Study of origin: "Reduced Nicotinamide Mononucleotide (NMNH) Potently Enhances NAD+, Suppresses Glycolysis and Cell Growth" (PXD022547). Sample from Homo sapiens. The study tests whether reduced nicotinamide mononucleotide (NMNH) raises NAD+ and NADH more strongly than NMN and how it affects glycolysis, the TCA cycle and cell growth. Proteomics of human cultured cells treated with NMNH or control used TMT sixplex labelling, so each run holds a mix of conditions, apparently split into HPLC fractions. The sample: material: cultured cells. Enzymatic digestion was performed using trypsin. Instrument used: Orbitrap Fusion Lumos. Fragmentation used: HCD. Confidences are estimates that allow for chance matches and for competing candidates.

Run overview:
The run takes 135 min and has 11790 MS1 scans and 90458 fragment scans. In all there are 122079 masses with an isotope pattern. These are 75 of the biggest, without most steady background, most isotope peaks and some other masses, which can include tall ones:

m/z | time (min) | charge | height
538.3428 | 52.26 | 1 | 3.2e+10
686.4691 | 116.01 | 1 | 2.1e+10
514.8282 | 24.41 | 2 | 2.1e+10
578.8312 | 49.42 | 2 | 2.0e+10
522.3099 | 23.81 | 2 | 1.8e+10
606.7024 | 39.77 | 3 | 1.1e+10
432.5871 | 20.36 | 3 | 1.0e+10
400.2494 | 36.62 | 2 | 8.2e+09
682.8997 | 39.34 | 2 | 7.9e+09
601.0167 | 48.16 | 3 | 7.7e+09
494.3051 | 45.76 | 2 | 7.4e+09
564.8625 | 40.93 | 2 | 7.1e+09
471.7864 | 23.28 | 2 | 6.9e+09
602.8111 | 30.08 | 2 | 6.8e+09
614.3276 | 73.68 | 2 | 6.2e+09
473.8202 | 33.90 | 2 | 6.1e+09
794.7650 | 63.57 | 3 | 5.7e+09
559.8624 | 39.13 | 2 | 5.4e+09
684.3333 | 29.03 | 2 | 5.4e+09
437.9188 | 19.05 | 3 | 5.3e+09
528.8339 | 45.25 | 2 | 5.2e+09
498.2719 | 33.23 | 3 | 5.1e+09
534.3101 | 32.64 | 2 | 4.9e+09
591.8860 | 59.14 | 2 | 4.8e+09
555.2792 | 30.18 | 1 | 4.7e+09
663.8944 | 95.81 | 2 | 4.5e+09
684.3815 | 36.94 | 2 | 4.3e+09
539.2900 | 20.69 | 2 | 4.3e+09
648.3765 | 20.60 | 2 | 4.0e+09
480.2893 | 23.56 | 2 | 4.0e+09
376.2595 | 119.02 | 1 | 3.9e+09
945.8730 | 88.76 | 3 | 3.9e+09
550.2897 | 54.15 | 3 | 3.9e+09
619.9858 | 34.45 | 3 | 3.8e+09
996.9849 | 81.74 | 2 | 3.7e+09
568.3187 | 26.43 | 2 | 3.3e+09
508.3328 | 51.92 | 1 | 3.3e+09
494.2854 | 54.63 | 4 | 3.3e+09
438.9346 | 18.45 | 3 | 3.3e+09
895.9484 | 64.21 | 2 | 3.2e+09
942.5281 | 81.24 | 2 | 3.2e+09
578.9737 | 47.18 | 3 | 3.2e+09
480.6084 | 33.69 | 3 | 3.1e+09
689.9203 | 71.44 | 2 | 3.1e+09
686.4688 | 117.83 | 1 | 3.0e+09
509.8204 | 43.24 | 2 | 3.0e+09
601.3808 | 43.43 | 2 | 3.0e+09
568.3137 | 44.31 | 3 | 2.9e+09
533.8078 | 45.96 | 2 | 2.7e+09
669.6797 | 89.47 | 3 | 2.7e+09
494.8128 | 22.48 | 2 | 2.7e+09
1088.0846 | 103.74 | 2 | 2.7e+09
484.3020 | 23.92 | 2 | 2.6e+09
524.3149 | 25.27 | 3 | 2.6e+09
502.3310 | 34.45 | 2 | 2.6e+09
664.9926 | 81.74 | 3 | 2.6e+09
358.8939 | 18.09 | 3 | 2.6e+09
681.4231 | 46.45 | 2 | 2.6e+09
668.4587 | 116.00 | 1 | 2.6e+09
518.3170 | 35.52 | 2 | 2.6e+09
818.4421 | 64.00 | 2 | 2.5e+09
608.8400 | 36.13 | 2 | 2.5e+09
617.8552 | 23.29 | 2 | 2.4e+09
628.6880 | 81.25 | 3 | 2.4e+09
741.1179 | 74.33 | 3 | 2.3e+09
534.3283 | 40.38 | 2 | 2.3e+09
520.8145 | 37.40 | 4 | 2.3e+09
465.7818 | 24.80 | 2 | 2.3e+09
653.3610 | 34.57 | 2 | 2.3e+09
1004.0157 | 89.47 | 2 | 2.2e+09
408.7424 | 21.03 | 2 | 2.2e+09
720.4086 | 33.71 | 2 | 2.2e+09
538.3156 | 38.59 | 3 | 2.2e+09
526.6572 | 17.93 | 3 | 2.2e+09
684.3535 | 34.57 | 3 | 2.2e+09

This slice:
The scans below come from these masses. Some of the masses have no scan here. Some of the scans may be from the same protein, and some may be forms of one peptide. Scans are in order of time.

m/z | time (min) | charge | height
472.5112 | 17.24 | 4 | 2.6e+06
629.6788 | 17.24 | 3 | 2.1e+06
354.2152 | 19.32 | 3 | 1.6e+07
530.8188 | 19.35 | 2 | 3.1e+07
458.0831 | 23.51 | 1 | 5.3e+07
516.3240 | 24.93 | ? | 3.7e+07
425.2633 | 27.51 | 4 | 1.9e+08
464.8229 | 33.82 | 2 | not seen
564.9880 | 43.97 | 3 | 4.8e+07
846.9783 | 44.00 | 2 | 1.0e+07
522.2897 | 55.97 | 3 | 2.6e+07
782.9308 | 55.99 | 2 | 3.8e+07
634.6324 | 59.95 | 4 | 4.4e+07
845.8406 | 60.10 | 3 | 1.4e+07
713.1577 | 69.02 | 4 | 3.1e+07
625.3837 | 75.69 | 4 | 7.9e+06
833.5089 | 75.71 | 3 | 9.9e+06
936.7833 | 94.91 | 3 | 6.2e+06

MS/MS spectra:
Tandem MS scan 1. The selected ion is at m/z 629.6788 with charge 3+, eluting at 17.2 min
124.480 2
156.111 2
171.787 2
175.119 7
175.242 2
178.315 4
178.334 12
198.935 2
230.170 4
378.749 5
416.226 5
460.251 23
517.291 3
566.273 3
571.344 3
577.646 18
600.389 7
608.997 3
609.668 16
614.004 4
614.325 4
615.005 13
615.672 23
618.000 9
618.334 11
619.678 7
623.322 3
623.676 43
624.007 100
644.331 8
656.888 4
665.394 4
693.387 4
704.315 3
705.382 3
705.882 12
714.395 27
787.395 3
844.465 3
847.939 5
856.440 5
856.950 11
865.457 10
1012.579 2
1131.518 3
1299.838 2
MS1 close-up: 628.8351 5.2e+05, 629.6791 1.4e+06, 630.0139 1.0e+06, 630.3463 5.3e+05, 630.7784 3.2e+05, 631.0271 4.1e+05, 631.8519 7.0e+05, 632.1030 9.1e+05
Annotation: 175.119 is y1 +R, 460.251 is y4 +TPS, 704.315 is y6 +ED, 1131.518 is y10, 566.273 is y10++, 644.331 is y11++ +R, 600.389 is b3 +LK[TMT6plex]E, 378.749 is b4++ +R, 656.888 is b9++, 714.395 is b10++ +D, 856.950 is b13++ +TPS, 705.382 is b10-H2O++, 705.882 is b10-NH3++, 847.939 is b13-H2O++, 623.676 is prec-H2O+++, 624.007 is prec-NH3+++, 230.170 is whole tag
Interpretation: LK[TMT6plex]ERPSSREDTPSR
Probability: 70%
Source protein: Tight junction protein 2 (TJP2, Q9UDY2), if the peptide is right

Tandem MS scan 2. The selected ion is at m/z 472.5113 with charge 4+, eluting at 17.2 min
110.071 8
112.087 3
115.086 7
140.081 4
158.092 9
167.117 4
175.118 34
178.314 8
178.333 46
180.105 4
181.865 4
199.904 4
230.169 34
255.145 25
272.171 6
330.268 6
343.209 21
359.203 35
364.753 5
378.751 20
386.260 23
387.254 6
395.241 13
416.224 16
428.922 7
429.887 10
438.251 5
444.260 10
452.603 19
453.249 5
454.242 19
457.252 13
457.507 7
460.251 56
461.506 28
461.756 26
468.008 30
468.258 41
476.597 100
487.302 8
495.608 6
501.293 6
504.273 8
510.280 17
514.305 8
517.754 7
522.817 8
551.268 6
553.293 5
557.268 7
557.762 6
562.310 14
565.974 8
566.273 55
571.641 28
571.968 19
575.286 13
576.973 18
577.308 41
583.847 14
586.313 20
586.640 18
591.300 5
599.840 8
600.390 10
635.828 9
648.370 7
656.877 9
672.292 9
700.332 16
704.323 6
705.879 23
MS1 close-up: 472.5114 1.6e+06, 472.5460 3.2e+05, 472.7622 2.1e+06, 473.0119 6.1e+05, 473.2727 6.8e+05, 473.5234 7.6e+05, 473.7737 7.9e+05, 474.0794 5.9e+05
Annotation: 175.118 is y1 +R, 359.203 is y3 +PS, 180.105 is y3++, 460.251 is y4 +T, 575.286 is y5 +D, 704.323 is y6 +E, 517.754 is y9++ +SSR, 566.273 is y10++ +P, 429.887 is y11+++ +R, 600.390 is b3 +LK[TMT6plex]E, 378.751 is b4++ +R, 514.305 is b7++ +PSS, 343.209 is b7+++, 395.241 is b8+++ +R, 656.877 is b9++ +E, 438.251 is b9+++, 476.597 is b10+++ +D, 510.280 is b11+++ +T, 571.641 is b13+++ +PS, 158.092 is y1-NH3, 557.268 is y5-H2O, 557.762 is y10-NH3++, 700.332 is y12-NH3++, 583.847 is b8-NH3++, 648.370 is b9-NH3++, 705.879 is b10-NH3++, 468.008 is prec-H2O++++, 468.258 is prec-NH3++++, 672.292 is int PSSRED, 112.087 is immonium R-NH3, 230.169 is whole tag
Interpretation: LK[TMT6plex]ERPSSREDTPSR
Probability: 98%
Source protein: Tight junction protein 2 (TJP2, Q9UDY2)

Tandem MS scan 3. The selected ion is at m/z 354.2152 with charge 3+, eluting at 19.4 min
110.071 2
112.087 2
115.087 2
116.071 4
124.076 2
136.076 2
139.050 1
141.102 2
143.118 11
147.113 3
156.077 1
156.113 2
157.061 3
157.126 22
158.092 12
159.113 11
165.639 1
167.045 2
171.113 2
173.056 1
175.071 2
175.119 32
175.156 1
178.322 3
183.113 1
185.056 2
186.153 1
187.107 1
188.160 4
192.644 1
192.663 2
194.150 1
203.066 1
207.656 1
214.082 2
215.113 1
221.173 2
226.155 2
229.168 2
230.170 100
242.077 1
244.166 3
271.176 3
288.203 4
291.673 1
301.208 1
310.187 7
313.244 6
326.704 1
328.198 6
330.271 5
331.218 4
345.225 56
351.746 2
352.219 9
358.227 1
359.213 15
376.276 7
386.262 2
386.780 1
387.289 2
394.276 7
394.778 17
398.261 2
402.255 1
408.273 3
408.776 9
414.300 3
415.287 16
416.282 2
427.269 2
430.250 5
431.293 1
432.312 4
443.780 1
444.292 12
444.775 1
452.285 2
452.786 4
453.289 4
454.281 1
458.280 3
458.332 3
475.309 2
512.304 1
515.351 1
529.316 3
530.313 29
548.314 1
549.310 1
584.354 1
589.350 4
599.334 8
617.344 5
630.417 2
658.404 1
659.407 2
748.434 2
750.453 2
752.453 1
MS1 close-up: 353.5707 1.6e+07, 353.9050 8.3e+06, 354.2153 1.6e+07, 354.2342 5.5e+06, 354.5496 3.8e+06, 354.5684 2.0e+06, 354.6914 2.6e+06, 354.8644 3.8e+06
Annotation: 175.119 is y1 +R, 288.203 is y2 +L, 345.225 is y3 +G, 444.292 is y4 +V, 415.287 is b2 +K[TMT6plex]G, 530.313 is b3 +D, 617.344 is b4 +S, 158.092 is y1-NH3, 271.176 is y2-NH3, 328.198 is y3-NH3, 427.269 is y4-NH3, 398.261 is b2-NH3, 512.304 is b3-H2O, 599.334 is b4-H2O, 330.271 is a1, 387.289 is a2, 589.350 is a4, 112.087 is immonium R-NH3, 230.170 is whole tag
Interpretation: K[TMT6plex]GDSVGLR
Probability: 95%
Source protein: Tight junction protein 2 (TJP2, Q9UDY2) (or a close relative)

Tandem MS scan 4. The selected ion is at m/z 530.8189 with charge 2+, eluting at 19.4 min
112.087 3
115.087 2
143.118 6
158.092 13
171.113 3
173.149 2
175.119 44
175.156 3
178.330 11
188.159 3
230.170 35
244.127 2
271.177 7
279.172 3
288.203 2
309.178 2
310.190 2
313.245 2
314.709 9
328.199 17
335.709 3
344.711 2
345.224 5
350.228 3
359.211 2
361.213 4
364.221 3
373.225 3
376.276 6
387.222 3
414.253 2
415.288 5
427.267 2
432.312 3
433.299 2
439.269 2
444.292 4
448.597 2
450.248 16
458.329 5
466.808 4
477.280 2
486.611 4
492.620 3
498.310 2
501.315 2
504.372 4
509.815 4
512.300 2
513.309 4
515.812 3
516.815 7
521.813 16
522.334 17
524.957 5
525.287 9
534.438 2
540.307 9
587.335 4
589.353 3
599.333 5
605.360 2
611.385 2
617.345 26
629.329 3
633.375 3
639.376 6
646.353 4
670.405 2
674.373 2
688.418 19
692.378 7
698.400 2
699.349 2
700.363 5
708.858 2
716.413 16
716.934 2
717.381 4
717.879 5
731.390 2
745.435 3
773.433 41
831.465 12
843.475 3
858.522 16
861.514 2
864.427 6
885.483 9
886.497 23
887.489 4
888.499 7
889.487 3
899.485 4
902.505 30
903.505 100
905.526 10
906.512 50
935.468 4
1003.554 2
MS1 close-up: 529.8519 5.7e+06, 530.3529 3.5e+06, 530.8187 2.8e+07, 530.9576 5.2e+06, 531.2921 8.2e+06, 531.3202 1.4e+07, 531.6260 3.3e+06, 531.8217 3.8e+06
Annotation: 175.119 is y1 +R, 288.203 is y2 +L, 345.224 is y3 +G, 444.292 is y4 +V, 646.353 is y6 +DS, 415.288 is b2 +[TMT6plex]-KG, 617.345 is b4 +DS, 309.178 is b4++, 716.413 is b5 +V, 773.433 is b6 +G, 387.222 is b6++, 158.092 is y1-NH3, 271.177 is y2-NH3, 328.199 is y3-NH3, 427.267 is y4-NH3, 513.309 is y5-H2O, 629.329 is y6-NH3, 512.300 is b3-H2O, 599.333 is b4-H2O, 698.400 is b5-H2O, 589.353 is a4, 688.418 is a5, 745.435 is a6, 521.813 is prec-H2O++, 244.127 is int SVG, 112.087 is immonium R-NH3, 230.170 is whole tag
Interpretation: [TMT6plex]-KGDSVGLR
Probability: 25%
Other possibilities: K[TMT6plex]GDSVGLR, probability 20%
The fragments leave the site open.
Source protein: Tight junction protein 2 (TJP2, Q9UDY2) (or a close relative), if the peptide is right

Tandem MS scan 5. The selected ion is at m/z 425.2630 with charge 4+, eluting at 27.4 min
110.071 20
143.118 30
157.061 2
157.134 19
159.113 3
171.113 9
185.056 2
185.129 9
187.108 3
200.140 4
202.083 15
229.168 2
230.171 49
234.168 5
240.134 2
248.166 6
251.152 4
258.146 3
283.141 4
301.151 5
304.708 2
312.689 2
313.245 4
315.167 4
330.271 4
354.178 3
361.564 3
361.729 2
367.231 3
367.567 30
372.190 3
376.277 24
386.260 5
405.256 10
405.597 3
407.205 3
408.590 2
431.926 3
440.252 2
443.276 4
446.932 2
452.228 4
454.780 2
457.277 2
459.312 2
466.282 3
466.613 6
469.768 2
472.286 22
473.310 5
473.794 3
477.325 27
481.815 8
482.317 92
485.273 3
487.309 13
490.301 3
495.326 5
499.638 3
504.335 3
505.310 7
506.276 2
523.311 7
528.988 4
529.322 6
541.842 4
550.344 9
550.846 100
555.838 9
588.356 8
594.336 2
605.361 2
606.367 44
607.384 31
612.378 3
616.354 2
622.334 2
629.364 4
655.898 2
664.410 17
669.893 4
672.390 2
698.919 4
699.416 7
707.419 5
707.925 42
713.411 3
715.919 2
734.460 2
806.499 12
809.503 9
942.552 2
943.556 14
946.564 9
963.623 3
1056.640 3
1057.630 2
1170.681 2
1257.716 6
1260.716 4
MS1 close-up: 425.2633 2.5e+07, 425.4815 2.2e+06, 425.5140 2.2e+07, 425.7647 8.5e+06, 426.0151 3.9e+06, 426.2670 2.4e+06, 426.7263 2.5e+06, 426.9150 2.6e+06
Annotation: nothing assigned
Interpretation: none found

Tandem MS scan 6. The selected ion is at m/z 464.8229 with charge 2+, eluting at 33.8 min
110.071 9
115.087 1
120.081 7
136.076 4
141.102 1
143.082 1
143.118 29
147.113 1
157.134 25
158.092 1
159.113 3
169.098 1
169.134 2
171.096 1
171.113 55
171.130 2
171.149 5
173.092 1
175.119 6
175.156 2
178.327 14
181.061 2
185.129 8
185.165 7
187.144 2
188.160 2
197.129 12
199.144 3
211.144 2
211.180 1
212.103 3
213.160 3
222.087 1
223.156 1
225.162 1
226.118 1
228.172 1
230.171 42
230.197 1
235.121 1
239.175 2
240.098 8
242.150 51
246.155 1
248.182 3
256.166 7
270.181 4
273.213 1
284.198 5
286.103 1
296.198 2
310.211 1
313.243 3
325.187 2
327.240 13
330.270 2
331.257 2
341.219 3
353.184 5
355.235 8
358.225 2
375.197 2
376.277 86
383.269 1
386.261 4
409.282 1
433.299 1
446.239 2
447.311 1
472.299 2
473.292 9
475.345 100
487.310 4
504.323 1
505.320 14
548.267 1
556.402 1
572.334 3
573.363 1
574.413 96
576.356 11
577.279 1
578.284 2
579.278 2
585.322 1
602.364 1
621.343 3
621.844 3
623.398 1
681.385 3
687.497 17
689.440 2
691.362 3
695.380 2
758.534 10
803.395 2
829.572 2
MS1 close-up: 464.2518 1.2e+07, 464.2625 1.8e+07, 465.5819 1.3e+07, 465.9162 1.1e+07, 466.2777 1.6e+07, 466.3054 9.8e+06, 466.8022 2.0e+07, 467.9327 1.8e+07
Annotation: 376.277 is y1 +K[TMT6plex], 475.345 is y2 +V, 574.413 is y3 +V, 687.497 is y4 +I, 758.534 is y5 +A, 829.572 is y6 +A, 171.113 is b2 +VA, 242.150 is b3 +A, 355.235 is b4 +I, 556.402 is y3-H2O, 143.118 is a2, 327.240 is a4, 115.087 is int AA-CO, 143.082 is int AA, 157.134 is int AI-CO, 171.149 is int VV-CO, 185.129 is int AI, 185.165 is int IV-CO, 199.144 is int VV, 213.160 is int IV, 256.166 is int AAI, 284.198 is int AIV, 383.269 is int AIVV, 230.171 is whole tag
Interpretation: VAAIVVK[TMT6plex]
Probability: 99%
Source protein: Tight junction protein 2 (TJP2, Q9UDY2)

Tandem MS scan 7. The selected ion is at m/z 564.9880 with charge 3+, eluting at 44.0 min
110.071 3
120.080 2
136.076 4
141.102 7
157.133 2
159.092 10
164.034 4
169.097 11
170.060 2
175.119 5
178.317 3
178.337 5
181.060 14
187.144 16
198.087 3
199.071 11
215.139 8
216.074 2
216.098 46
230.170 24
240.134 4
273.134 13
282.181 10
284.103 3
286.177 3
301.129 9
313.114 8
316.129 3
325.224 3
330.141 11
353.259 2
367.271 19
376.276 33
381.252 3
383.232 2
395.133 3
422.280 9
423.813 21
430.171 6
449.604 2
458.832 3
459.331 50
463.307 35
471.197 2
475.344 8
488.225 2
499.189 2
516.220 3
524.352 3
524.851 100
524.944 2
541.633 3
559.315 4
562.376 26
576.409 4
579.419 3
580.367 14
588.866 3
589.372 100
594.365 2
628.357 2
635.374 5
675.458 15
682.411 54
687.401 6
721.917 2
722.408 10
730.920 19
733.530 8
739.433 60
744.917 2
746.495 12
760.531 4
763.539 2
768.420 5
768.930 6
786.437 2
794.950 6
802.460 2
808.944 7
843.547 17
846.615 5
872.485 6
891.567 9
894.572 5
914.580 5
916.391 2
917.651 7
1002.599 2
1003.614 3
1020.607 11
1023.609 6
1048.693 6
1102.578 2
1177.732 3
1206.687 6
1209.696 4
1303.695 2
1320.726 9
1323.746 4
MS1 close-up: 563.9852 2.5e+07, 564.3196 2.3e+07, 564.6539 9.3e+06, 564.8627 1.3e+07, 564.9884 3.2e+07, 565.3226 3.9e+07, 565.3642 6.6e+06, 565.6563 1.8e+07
Annotation: 376.276 is y1 +K[TMT6plex], 733.530 is y2 +K[TMT6plex], 367.271 is y2++, 846.615 is y3 +I, 423.813 is y3++, 917.651 is y4 +A, 459.331 is y4++, 1048.693 is y5 +M, 524.851 is y5++, 1177.732 is y6 +E, 589.372 is y6++, 682.411 is y7++ +W, 739.433 is y8++ +N, 216.098 is b2 +SQ, 330.141 is b3 +N, 516.220 is b4 +W, 580.367 is y6-H2O++, 730.920 is y8-NH3++, 794.950 is y9-NH3++, 198.087 is b2-H2O, 199.071 is b2-NH3, 313.114 is b3-NH3, 499.189 is b4-NH3, 488.225 is a4, 559.315 is prec-NH3+++, 273.134 is int NW-CO, 301.129 is int NW, 316.129 is int WE, 430.171 is int NWE, 159.092 is immonium W, 230.170 is whole tag
Interpretation: SQNWEMAIK[TMT6plex]K[TMT6plex]
Probability: 99%
Source protein: Peptidyl-prolyl cis-trans isomerase D (PPID, Q08752)

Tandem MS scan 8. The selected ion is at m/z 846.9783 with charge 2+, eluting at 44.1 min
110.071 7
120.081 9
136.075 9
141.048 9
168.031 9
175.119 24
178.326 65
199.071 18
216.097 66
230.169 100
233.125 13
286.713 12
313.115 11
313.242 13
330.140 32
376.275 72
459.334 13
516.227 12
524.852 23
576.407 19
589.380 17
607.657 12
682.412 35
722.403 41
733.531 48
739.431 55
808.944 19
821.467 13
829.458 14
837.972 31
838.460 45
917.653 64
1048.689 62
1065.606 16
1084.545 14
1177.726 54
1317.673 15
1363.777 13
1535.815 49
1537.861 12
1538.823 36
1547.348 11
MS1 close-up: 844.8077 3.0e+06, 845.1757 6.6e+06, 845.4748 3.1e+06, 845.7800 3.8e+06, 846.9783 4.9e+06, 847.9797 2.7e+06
Same neutral mass as scan 7, in a different charge state and at about the same time. Recurring here: that scan's y2, y4, y5, y5++, y6, y6++, y7++ and y8++.
Annotation: 376.275 is y1 +K[TMT6plex], 733.531 is y2 +K[TMT6plex], 917.653 is y4 +AI, 1048.689 is y5 +M, 524.852 is y5++, 1177.726 is y6 +E, 589.380 is y6++, 682.412 is y7++ +W, 739.431 is y8++ +N, 216.097 is b2 +SQ, 330.140 is b3 +N, 516.227 is b4 +W, 1317.673 is b9, 199.071 is b2-NH3, 313.115 is b3-NH3, 837.972 is prec-H2O++, 838.460 is prec-NH3++, 230.169 is whole tag
Interpretation: SQNWEMAIK[TMT6plex]K[TMT6plex]
Probability: 99%
Source protein: Peptidyl-prolyl cis-trans isomerase D (PPID, Q08752)

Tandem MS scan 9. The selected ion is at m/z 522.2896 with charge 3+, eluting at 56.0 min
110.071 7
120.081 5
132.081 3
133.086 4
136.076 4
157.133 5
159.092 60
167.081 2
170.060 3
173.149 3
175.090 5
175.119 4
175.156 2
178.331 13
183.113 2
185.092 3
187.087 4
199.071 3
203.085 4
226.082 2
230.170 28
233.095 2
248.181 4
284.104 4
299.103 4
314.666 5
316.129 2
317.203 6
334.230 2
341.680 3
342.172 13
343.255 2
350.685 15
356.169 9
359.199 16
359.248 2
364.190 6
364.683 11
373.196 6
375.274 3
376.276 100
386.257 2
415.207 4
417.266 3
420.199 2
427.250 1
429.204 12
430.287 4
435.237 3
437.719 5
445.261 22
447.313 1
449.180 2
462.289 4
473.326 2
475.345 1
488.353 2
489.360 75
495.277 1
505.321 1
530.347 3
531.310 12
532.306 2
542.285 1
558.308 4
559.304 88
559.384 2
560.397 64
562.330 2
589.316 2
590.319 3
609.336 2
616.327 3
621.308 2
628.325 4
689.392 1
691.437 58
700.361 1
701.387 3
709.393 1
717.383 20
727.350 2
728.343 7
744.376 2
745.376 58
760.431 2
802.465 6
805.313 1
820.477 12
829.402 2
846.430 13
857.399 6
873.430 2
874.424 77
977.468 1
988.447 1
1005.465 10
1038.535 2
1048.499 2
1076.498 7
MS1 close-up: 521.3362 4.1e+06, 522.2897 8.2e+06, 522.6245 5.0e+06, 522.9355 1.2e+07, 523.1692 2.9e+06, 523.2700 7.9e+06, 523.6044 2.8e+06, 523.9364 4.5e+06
Annotation: 376.276 is y1 +K[TMT6plex], 489.360 is y2 +I, 560.397 is y3 +A, 691.437 is y4 +M, 820.477 is y5 +E, 317.203 is b1 +[TMT6plex]-S, 445.261 is b2 +Q, 559.304 is b3 +N, 745.376 is b4 +W, 874.424 is b5 +E, 1005.465 is b6 +M, 1076.498 is b7 +A, 359.248 is y1-NH3, 802.465 is y5-H2O, 616.327 is y8-NH3++, 427.250 is b2-H2O, 857.399 is b5-NH3, 988.447 is b6-NH3, 417.266 is a2, 531.310 is a3, 717.383 is a4, 846.430 is a5, 977.468 is a6, 175.090 is int MA-CO, 203.085 is int MA, 316.129 is int WE, 159.092 is immonium W, 230.170 is whole tag
Interpretation: [TMT6plex]-SQNWEMAIK[TMT6plex]
Probability: 99%
Source protein: Peptidyl-prolyl cis-trans isomerase D (PPID, Q08752)

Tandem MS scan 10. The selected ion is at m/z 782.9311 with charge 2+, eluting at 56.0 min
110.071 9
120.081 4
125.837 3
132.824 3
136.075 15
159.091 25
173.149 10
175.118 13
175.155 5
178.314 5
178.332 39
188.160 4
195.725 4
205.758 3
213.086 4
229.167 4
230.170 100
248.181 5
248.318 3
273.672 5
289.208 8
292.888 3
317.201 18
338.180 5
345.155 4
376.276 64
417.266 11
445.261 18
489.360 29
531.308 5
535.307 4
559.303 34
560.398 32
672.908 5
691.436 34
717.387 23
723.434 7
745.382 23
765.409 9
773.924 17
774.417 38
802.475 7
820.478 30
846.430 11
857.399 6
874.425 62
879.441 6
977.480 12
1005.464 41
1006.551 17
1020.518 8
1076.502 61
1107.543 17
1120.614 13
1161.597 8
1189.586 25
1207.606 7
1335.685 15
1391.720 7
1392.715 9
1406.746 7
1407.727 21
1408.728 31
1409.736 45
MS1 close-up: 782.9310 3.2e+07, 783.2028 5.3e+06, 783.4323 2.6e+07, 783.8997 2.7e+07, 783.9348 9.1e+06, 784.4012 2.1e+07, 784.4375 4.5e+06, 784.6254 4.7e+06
The same neutral mass as scan 9, in a different charge state and at about the same time. The peaks in common include that scan's b5, b6, b7, y1, y2, y3, y4 and y5.
Annotation: 376.276 is y1 +K[TMT6plex], 489.360 is y2 +I, 560.398 is y3 +A, 691.436 is y4 +M, 820.478 is y5 +E, 1006.551 is y6 +W, 317.201 is b1 +[TMT6plex]-S, 445.261 is b2 +Q, 559.303 is b3 +N, 745.382 is b4 +W, 874.425 is b5 +E, 1005.464 is b6 +M, 1076.502 is b7 +A, 1189.586 is b8 +I, 802.475 is y5-H2O, 857.399 is b5-NH3, 289.208 is a1, 417.266 is a2, 531.308 is a3, 717.387 is a4, 846.430 is a5, 1161.597 is a8, 773.924 is prec-H2O++, 774.417 is prec-NH3++, 159.091 is immonium W, 230.170 is whole tag
Interpretation: [TMT6plex]-SQNWEMAIK[TMT6plex]
Probability: 99%
Source protein: Peptidyl-prolyl cis-trans isomerase D (PPID, Q08752)

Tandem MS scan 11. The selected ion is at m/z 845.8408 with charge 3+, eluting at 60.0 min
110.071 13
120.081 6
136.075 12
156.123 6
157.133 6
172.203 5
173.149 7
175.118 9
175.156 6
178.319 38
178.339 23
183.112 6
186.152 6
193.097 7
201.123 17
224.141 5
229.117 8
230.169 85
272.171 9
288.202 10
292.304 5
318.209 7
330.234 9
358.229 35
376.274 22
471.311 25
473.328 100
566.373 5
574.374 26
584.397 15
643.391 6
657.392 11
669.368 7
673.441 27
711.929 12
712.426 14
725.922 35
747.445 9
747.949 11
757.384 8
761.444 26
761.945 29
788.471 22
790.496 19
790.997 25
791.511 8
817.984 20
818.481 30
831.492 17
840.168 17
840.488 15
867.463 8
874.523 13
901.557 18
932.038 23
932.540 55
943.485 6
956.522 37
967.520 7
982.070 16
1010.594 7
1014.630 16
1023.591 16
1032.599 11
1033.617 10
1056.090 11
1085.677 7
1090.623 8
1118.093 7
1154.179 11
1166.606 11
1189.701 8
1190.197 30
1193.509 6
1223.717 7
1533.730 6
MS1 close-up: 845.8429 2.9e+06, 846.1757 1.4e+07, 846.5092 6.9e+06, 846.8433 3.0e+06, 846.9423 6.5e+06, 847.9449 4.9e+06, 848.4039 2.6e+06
Annotation: 376.274 is y1 +K[TMT6plex], 473.328 is y2 +P, 574.374 is y3 +T, 673.441 is y4 +V, 788.471 is y5 +D, 901.557 is y6 +L, 1014.630 is y7 +L, 1085.677 is y8 +A, 790.496 is y10++ +K[TMT6plex]H, 358.229 is b1 +[TMT6plex]-Q, 471.311 is b2 +I, 584.397 is b3 +I, 956.522 is b6 +EQD, 657.392 is b7++ +K[TMT6plex], 725.922 is b8++ +H, 761.444 is b9++ +A, 817.984 is b10++ +L, 874.523 is b11++ +L, 932.038 is b12++ +D, 1023.591 is b14-NH3++, 330.234 is a1, 840.168 is prec-NH3+++, 183.112 is int VT-H2O, 201.123 is int VT, 229.117 is int LD, 110.071 is immonium H, 230.169 is whole tag, 761.945 is b9++ isotope, 790.997 is y10++ isotope, 818.481 is b10++ isotope
Interpretation: [TMT6plex]-QIIEQDK[TMT6plex]HALLDVTPK[TMT6plex]
Probability: 99%
Source protein: Tight junction protein 2 (TJP2, Q9UDY2)

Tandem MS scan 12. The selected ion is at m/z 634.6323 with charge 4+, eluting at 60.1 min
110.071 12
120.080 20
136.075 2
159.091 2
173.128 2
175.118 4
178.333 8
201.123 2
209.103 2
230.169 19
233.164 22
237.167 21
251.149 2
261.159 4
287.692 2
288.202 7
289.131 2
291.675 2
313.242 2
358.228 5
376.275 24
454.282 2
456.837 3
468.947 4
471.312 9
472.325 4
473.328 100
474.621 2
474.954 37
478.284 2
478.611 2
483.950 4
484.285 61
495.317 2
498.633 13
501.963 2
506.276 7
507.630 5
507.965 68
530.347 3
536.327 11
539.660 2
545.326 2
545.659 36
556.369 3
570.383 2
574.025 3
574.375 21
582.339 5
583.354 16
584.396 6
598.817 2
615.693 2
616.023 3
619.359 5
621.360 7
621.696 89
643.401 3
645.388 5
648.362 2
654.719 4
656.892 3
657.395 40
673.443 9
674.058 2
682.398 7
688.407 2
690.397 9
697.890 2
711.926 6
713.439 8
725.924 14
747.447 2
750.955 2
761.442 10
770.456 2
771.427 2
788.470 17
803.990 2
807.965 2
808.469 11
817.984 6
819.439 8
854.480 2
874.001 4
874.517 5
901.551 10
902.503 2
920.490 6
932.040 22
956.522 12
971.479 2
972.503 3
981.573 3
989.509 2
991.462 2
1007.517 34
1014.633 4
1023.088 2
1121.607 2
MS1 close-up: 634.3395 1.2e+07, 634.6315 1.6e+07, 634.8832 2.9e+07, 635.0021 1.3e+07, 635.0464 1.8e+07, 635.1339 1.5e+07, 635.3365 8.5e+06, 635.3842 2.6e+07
The same neutral mass as scan 11, in a different charge state and at about the same time. Shared peaks include that scan's b12++, y1, y2, y3, y4, y5, y6 and y7.
Annotation: 376.275 is y1 +K[TMT6plex], 473.328 is y2 +P, 237.167 is y2++, 574.375 is y3 +T, 287.692 is y3++, 673.443 is y4 +V, 788.470 is y5 +D, 901.551 is y6 +L, 1014.633 is y7 +L, 545.326 is y15++++, 358.228 is b1 +[TMT6plex]-Q, 471.312 is b2 +I, 584.396 is b3 +I, 713.439 is b4 +E, 956.522 is b6 +QD, 657.395 is b7++ +K[TMT6plex], 725.924 is b8++ +H, 484.285 is b8+++, 761.442 is b9++ +A, 507.965 is b9+++, 817.984 is b10++ +L, 545.659 is b10+++, 583.354 is b11+++ +L, 932.040 is b12++ +D, 621.696 is b12+++, 981.573 is b13++ +V, 654.719 is b13+++, 688.407 is b14+++ +T, 556.369 is y3-H2O, 770.456 is y5-H2O, 454.282 is b2-NH3, 1023.088 is b14-H2O++, 173.128 is int VT-CO, 201.123 is int VT, 209.103 is int HA, 110.071 is immonium H, 230.169 is whole tag
Interpretation: [TMT6plex]-QIIEQDK[TMT6plex]HALLDVTPK[TMT6plex]
Probability: 99%
Source protein: Tight junction protein 2 (TJP2, Q9UDY2)

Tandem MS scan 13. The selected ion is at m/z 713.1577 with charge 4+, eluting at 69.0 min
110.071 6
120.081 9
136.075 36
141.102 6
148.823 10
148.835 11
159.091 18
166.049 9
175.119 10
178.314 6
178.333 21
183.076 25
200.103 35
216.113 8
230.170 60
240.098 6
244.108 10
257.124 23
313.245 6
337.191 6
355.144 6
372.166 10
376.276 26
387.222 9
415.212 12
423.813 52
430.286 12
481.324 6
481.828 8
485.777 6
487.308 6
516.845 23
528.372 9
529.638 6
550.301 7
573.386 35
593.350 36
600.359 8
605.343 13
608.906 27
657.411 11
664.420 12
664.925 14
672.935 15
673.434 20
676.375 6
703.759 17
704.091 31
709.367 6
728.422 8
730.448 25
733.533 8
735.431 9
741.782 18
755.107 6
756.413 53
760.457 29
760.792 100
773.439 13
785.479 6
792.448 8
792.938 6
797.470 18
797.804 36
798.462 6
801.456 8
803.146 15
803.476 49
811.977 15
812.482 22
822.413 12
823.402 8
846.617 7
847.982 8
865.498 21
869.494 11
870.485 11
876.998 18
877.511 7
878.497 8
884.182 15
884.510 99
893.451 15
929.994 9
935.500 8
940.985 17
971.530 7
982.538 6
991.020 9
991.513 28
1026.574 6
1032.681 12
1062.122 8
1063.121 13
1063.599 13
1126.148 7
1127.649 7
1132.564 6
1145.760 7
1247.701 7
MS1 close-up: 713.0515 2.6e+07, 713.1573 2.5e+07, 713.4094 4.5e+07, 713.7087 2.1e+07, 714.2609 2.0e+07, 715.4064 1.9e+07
Annotation: 376.276 is y1 +K[TMT6plex], 733.533 is y2 +K[TMT6plex], 846.617 is y3 +L, 423.813 is y3++, 481.324 is y4++ +D, 1032.681 is y5 +A, 516.845 is y5++, 1145.760 is y6 +L, 573.386 is y6++, 608.906 is y7++ +A, 672.935 is y8++ +Q, 730.448 is y9++ +D, 811.977 is y10++ +Y, 703.759 is y12+++ +K[TMT6plex]E, 760.457 is y14+++ +GL, 803.146 is y15+++ +Q, 884.182 is y17+++ +GW, 200.103 is b2 +AQ, 257.124 is b3 +G, 664.420 is y8-NH3++, 183.076 is b2-NH3, 240.098 is b3-NH3, 372.166 is int QGW, 528.372 is int GLK[TMT6plex], 657.411 is int GLK[TMT6plex]E, 136.075 is immonium Y, 159.091 is immonium W, 230.170 is whole tag, 664.925 is y8-NH3++ isotope, 673.434 is y8++ isotope, 704.091 is y12+++ isotope, 812.482 is y10++ isotope
Interpretation: AQGWQGLK[TMT6plex]EYDQALADLK[TMT6plex]K[TMT6plex]
Probability: 99%
Source protein: Peptidyl-prolyl cis-trans isomerase D (PPID, Q08752)

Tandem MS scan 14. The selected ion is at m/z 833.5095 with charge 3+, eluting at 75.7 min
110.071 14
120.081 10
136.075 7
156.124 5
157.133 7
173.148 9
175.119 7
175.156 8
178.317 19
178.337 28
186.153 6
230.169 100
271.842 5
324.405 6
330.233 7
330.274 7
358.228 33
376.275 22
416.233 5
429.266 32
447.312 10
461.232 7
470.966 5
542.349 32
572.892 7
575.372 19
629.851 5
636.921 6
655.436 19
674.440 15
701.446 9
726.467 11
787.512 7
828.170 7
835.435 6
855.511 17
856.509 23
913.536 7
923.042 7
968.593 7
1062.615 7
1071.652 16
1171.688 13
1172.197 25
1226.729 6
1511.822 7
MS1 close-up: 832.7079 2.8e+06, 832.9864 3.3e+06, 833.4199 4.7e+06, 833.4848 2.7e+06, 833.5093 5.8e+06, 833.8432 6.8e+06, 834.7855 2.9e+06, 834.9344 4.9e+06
Annotation: 376.275 is y1 +K[TMT6plex], 447.312 is y2 +A, 575.372 is y3 +Q, 674.440 is y4 +V, 787.512 is y5 +I, 572.892 is y6++ +K[TMT6plex], 636.921 is y7++ +Q, 701.446 is y8++ +E, 358.228 is b1 +[TMT6plex]-Q, 429.266 is b2 +A, 542.349 is b3 +L, 655.436 is b4 +L, 726.467 is b5 +A, 855.511 is b6 +E, 968.593 is b7 +L, 856.509 is b11++, 913.536 is y12-H2O++, 330.233 is a1, 230.169 is whole tag
Interpretation: [TMT6plex]-QALLAELEEQK[TMT6plex]IVQAK[TMT6plex]
Probability: 99%
Source protein: Protein MIS12 homolog (MIS12, Q9H081)

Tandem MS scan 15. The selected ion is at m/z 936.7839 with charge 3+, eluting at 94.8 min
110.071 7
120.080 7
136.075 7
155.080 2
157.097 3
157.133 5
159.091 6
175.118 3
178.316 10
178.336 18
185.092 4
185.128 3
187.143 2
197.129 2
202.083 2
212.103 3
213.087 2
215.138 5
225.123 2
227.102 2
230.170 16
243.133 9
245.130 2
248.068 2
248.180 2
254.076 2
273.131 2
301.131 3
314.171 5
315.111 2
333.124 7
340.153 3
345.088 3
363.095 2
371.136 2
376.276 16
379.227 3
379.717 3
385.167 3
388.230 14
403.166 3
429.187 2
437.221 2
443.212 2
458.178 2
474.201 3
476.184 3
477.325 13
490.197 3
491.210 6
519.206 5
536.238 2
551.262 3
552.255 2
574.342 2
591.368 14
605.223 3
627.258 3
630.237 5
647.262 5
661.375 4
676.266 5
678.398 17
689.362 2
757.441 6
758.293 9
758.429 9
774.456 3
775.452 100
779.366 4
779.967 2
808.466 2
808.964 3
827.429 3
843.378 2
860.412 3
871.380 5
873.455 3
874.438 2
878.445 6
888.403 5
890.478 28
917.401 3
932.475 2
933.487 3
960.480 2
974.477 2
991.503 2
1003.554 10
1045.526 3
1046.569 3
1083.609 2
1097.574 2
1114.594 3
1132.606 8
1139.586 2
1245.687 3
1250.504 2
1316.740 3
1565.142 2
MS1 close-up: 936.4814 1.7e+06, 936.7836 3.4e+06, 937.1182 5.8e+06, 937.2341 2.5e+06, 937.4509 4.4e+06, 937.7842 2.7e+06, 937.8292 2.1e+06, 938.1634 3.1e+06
Annotation: 376.276 is y1 +K[TMT6plex], 477.325 is y2 +T, 591.368 is y3 +N, 678.398 is y4 +S, 775.452 is y5 +P, 388.230 is y5++, 890.478 is y6 +D, 1003.554 is y7 +L, 1132.606 is y8 +E, 1245.687 is y9 +L, 1316.740 is y10 +A, 333.124 is b3 +MSN, 519.206 is b4 +W, 647.262 is b5 +Q, 888.403 is b8 +GAI, 1250.504 is b11 +DSC[Carbamidomethyl], 574.342 is y3-NH3, 661.375 is y4-NH3, 757.441 is y5-H2O, 758.429 is y5-NH3, 379.227 is y5-H2O++, 379.717 is y5-NH3++, 873.455 is y6-NH3, 1114.594 is y8-H2O, 315.111 is b3-H2O, 630.237 is b5-NH3, 758.293 is b7-NH3, 871.380 is b8-NH3, 491.210 is a4, 860.412 is a8, 157.097 is int PS-CO, 157.133 is int AI-CO, 185.092 is int PS, 185.128 is int AI, 202.083 is int SN, 213.087 is int DP, 215.138 is int LE-CO, 225.123 is int LE-H2O, 243.133 is int LE, 248.068 is int SC[Carbamidomethyl], 301.131 is int NW, 314.171 is int LEA, 345.088 is int DSC[Carbamidomethyl]-H2O, 363.095 is int DSC[Carbamidomethyl], 403.166 is int C[Carbamidomethyl]LE, 429.187 is int NWQ, 443.212 is int EALE, 474.201 is int C[Carbamidomethyl]LEA, 476.184 is int IDSC[Carbamidomethyl], 490.197 is int SC[Carbamidomethyl]LE, 159.091 is immonium W, 230.170 is whole tag
Interpretation: MSNWQGAIDSC[Carbamidomethyl]LEALELDPSNTK[TMT6plex]
Probability: 99%
Source protein: Peptidyl-prolyl cis-trans isomerase D (PPID, Q08752)

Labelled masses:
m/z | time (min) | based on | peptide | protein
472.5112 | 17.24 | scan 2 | LK[TMT6plex]ERPSSREDTPSR | TJP2
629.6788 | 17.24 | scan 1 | LK[TMT6plex]ERPSSREDTPSR (uncertain) | TJP2, if the peptide is right
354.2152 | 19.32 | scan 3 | K[TMT6plex]GDSVGLR | TJP2 (or a close relative)
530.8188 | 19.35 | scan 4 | [TMT6plex]-KGDSVGLR (only a guess) | TJP2 (or a close relative), if the peptide is right
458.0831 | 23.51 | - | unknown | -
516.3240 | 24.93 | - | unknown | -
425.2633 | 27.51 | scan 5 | unknown | -
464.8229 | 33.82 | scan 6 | VAAIVVK[TMT6plex] | TJP2
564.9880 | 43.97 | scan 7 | SQNWEMAIK[TMT6plex]K[TMT6plex] | PPID
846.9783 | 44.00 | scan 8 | SQNWEMAIK[TMT6plex]K[TMT6plex] | PPID
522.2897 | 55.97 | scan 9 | [TMT6plex]-SQNWEMAIK[TMT6plex] | PPID
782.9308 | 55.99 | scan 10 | [TMT6plex]-SQNWEMAIK[TMT6plex] | PPID
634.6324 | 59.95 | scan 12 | [TMT6plex]-QIIEQDK[TMT6plex]HALLDVTPK[TMT6plex] | TJP2
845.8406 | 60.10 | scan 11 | [TMT6plex]-QIIEQDK[TMT6plex]HALLDVTPK[TMT6plex] | TJP2
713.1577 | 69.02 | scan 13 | AQGWQGLK[TMT6plex]EYDQALADLK[TMT6plex]K[TMT6plex] | PPID
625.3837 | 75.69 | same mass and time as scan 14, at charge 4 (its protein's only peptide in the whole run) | [TMT6plex]-QALLAELEEQK[TMT6plex]IVQAK[TMT6plex] | MIS12 (rests on one peptide)
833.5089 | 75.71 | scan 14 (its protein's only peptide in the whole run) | [TMT6plex]-QALLAELEEQK[TMT6plex]IVQAK[TMT6plex] | MIS12 (rests on one peptide)
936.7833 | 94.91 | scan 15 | MSNWQGAIDSC[Carbamidomethyl]LEALELDPSNTK[TMT6plex] | PPID

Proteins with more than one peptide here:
- Scans 2, 3, 6, 11 and 12: 4 peptides of Tight junction protein 2 (TJP2, Q9UDY2). These scans cover residues 111-117, 435-448, 517-524 and 781-796 of its 1190 residues. 1 of the peptides could also come from a close relative. Scans 1 and 4 may belong here too.
- Scans 7, 8, 9, 10, 13 and 15: 4 peptides of Peptidyl-prolyl cis-trans isomerase D (PPID, Q08752). These scans cover residues 236-245, 286-308 and 314-332 of its 370 residues.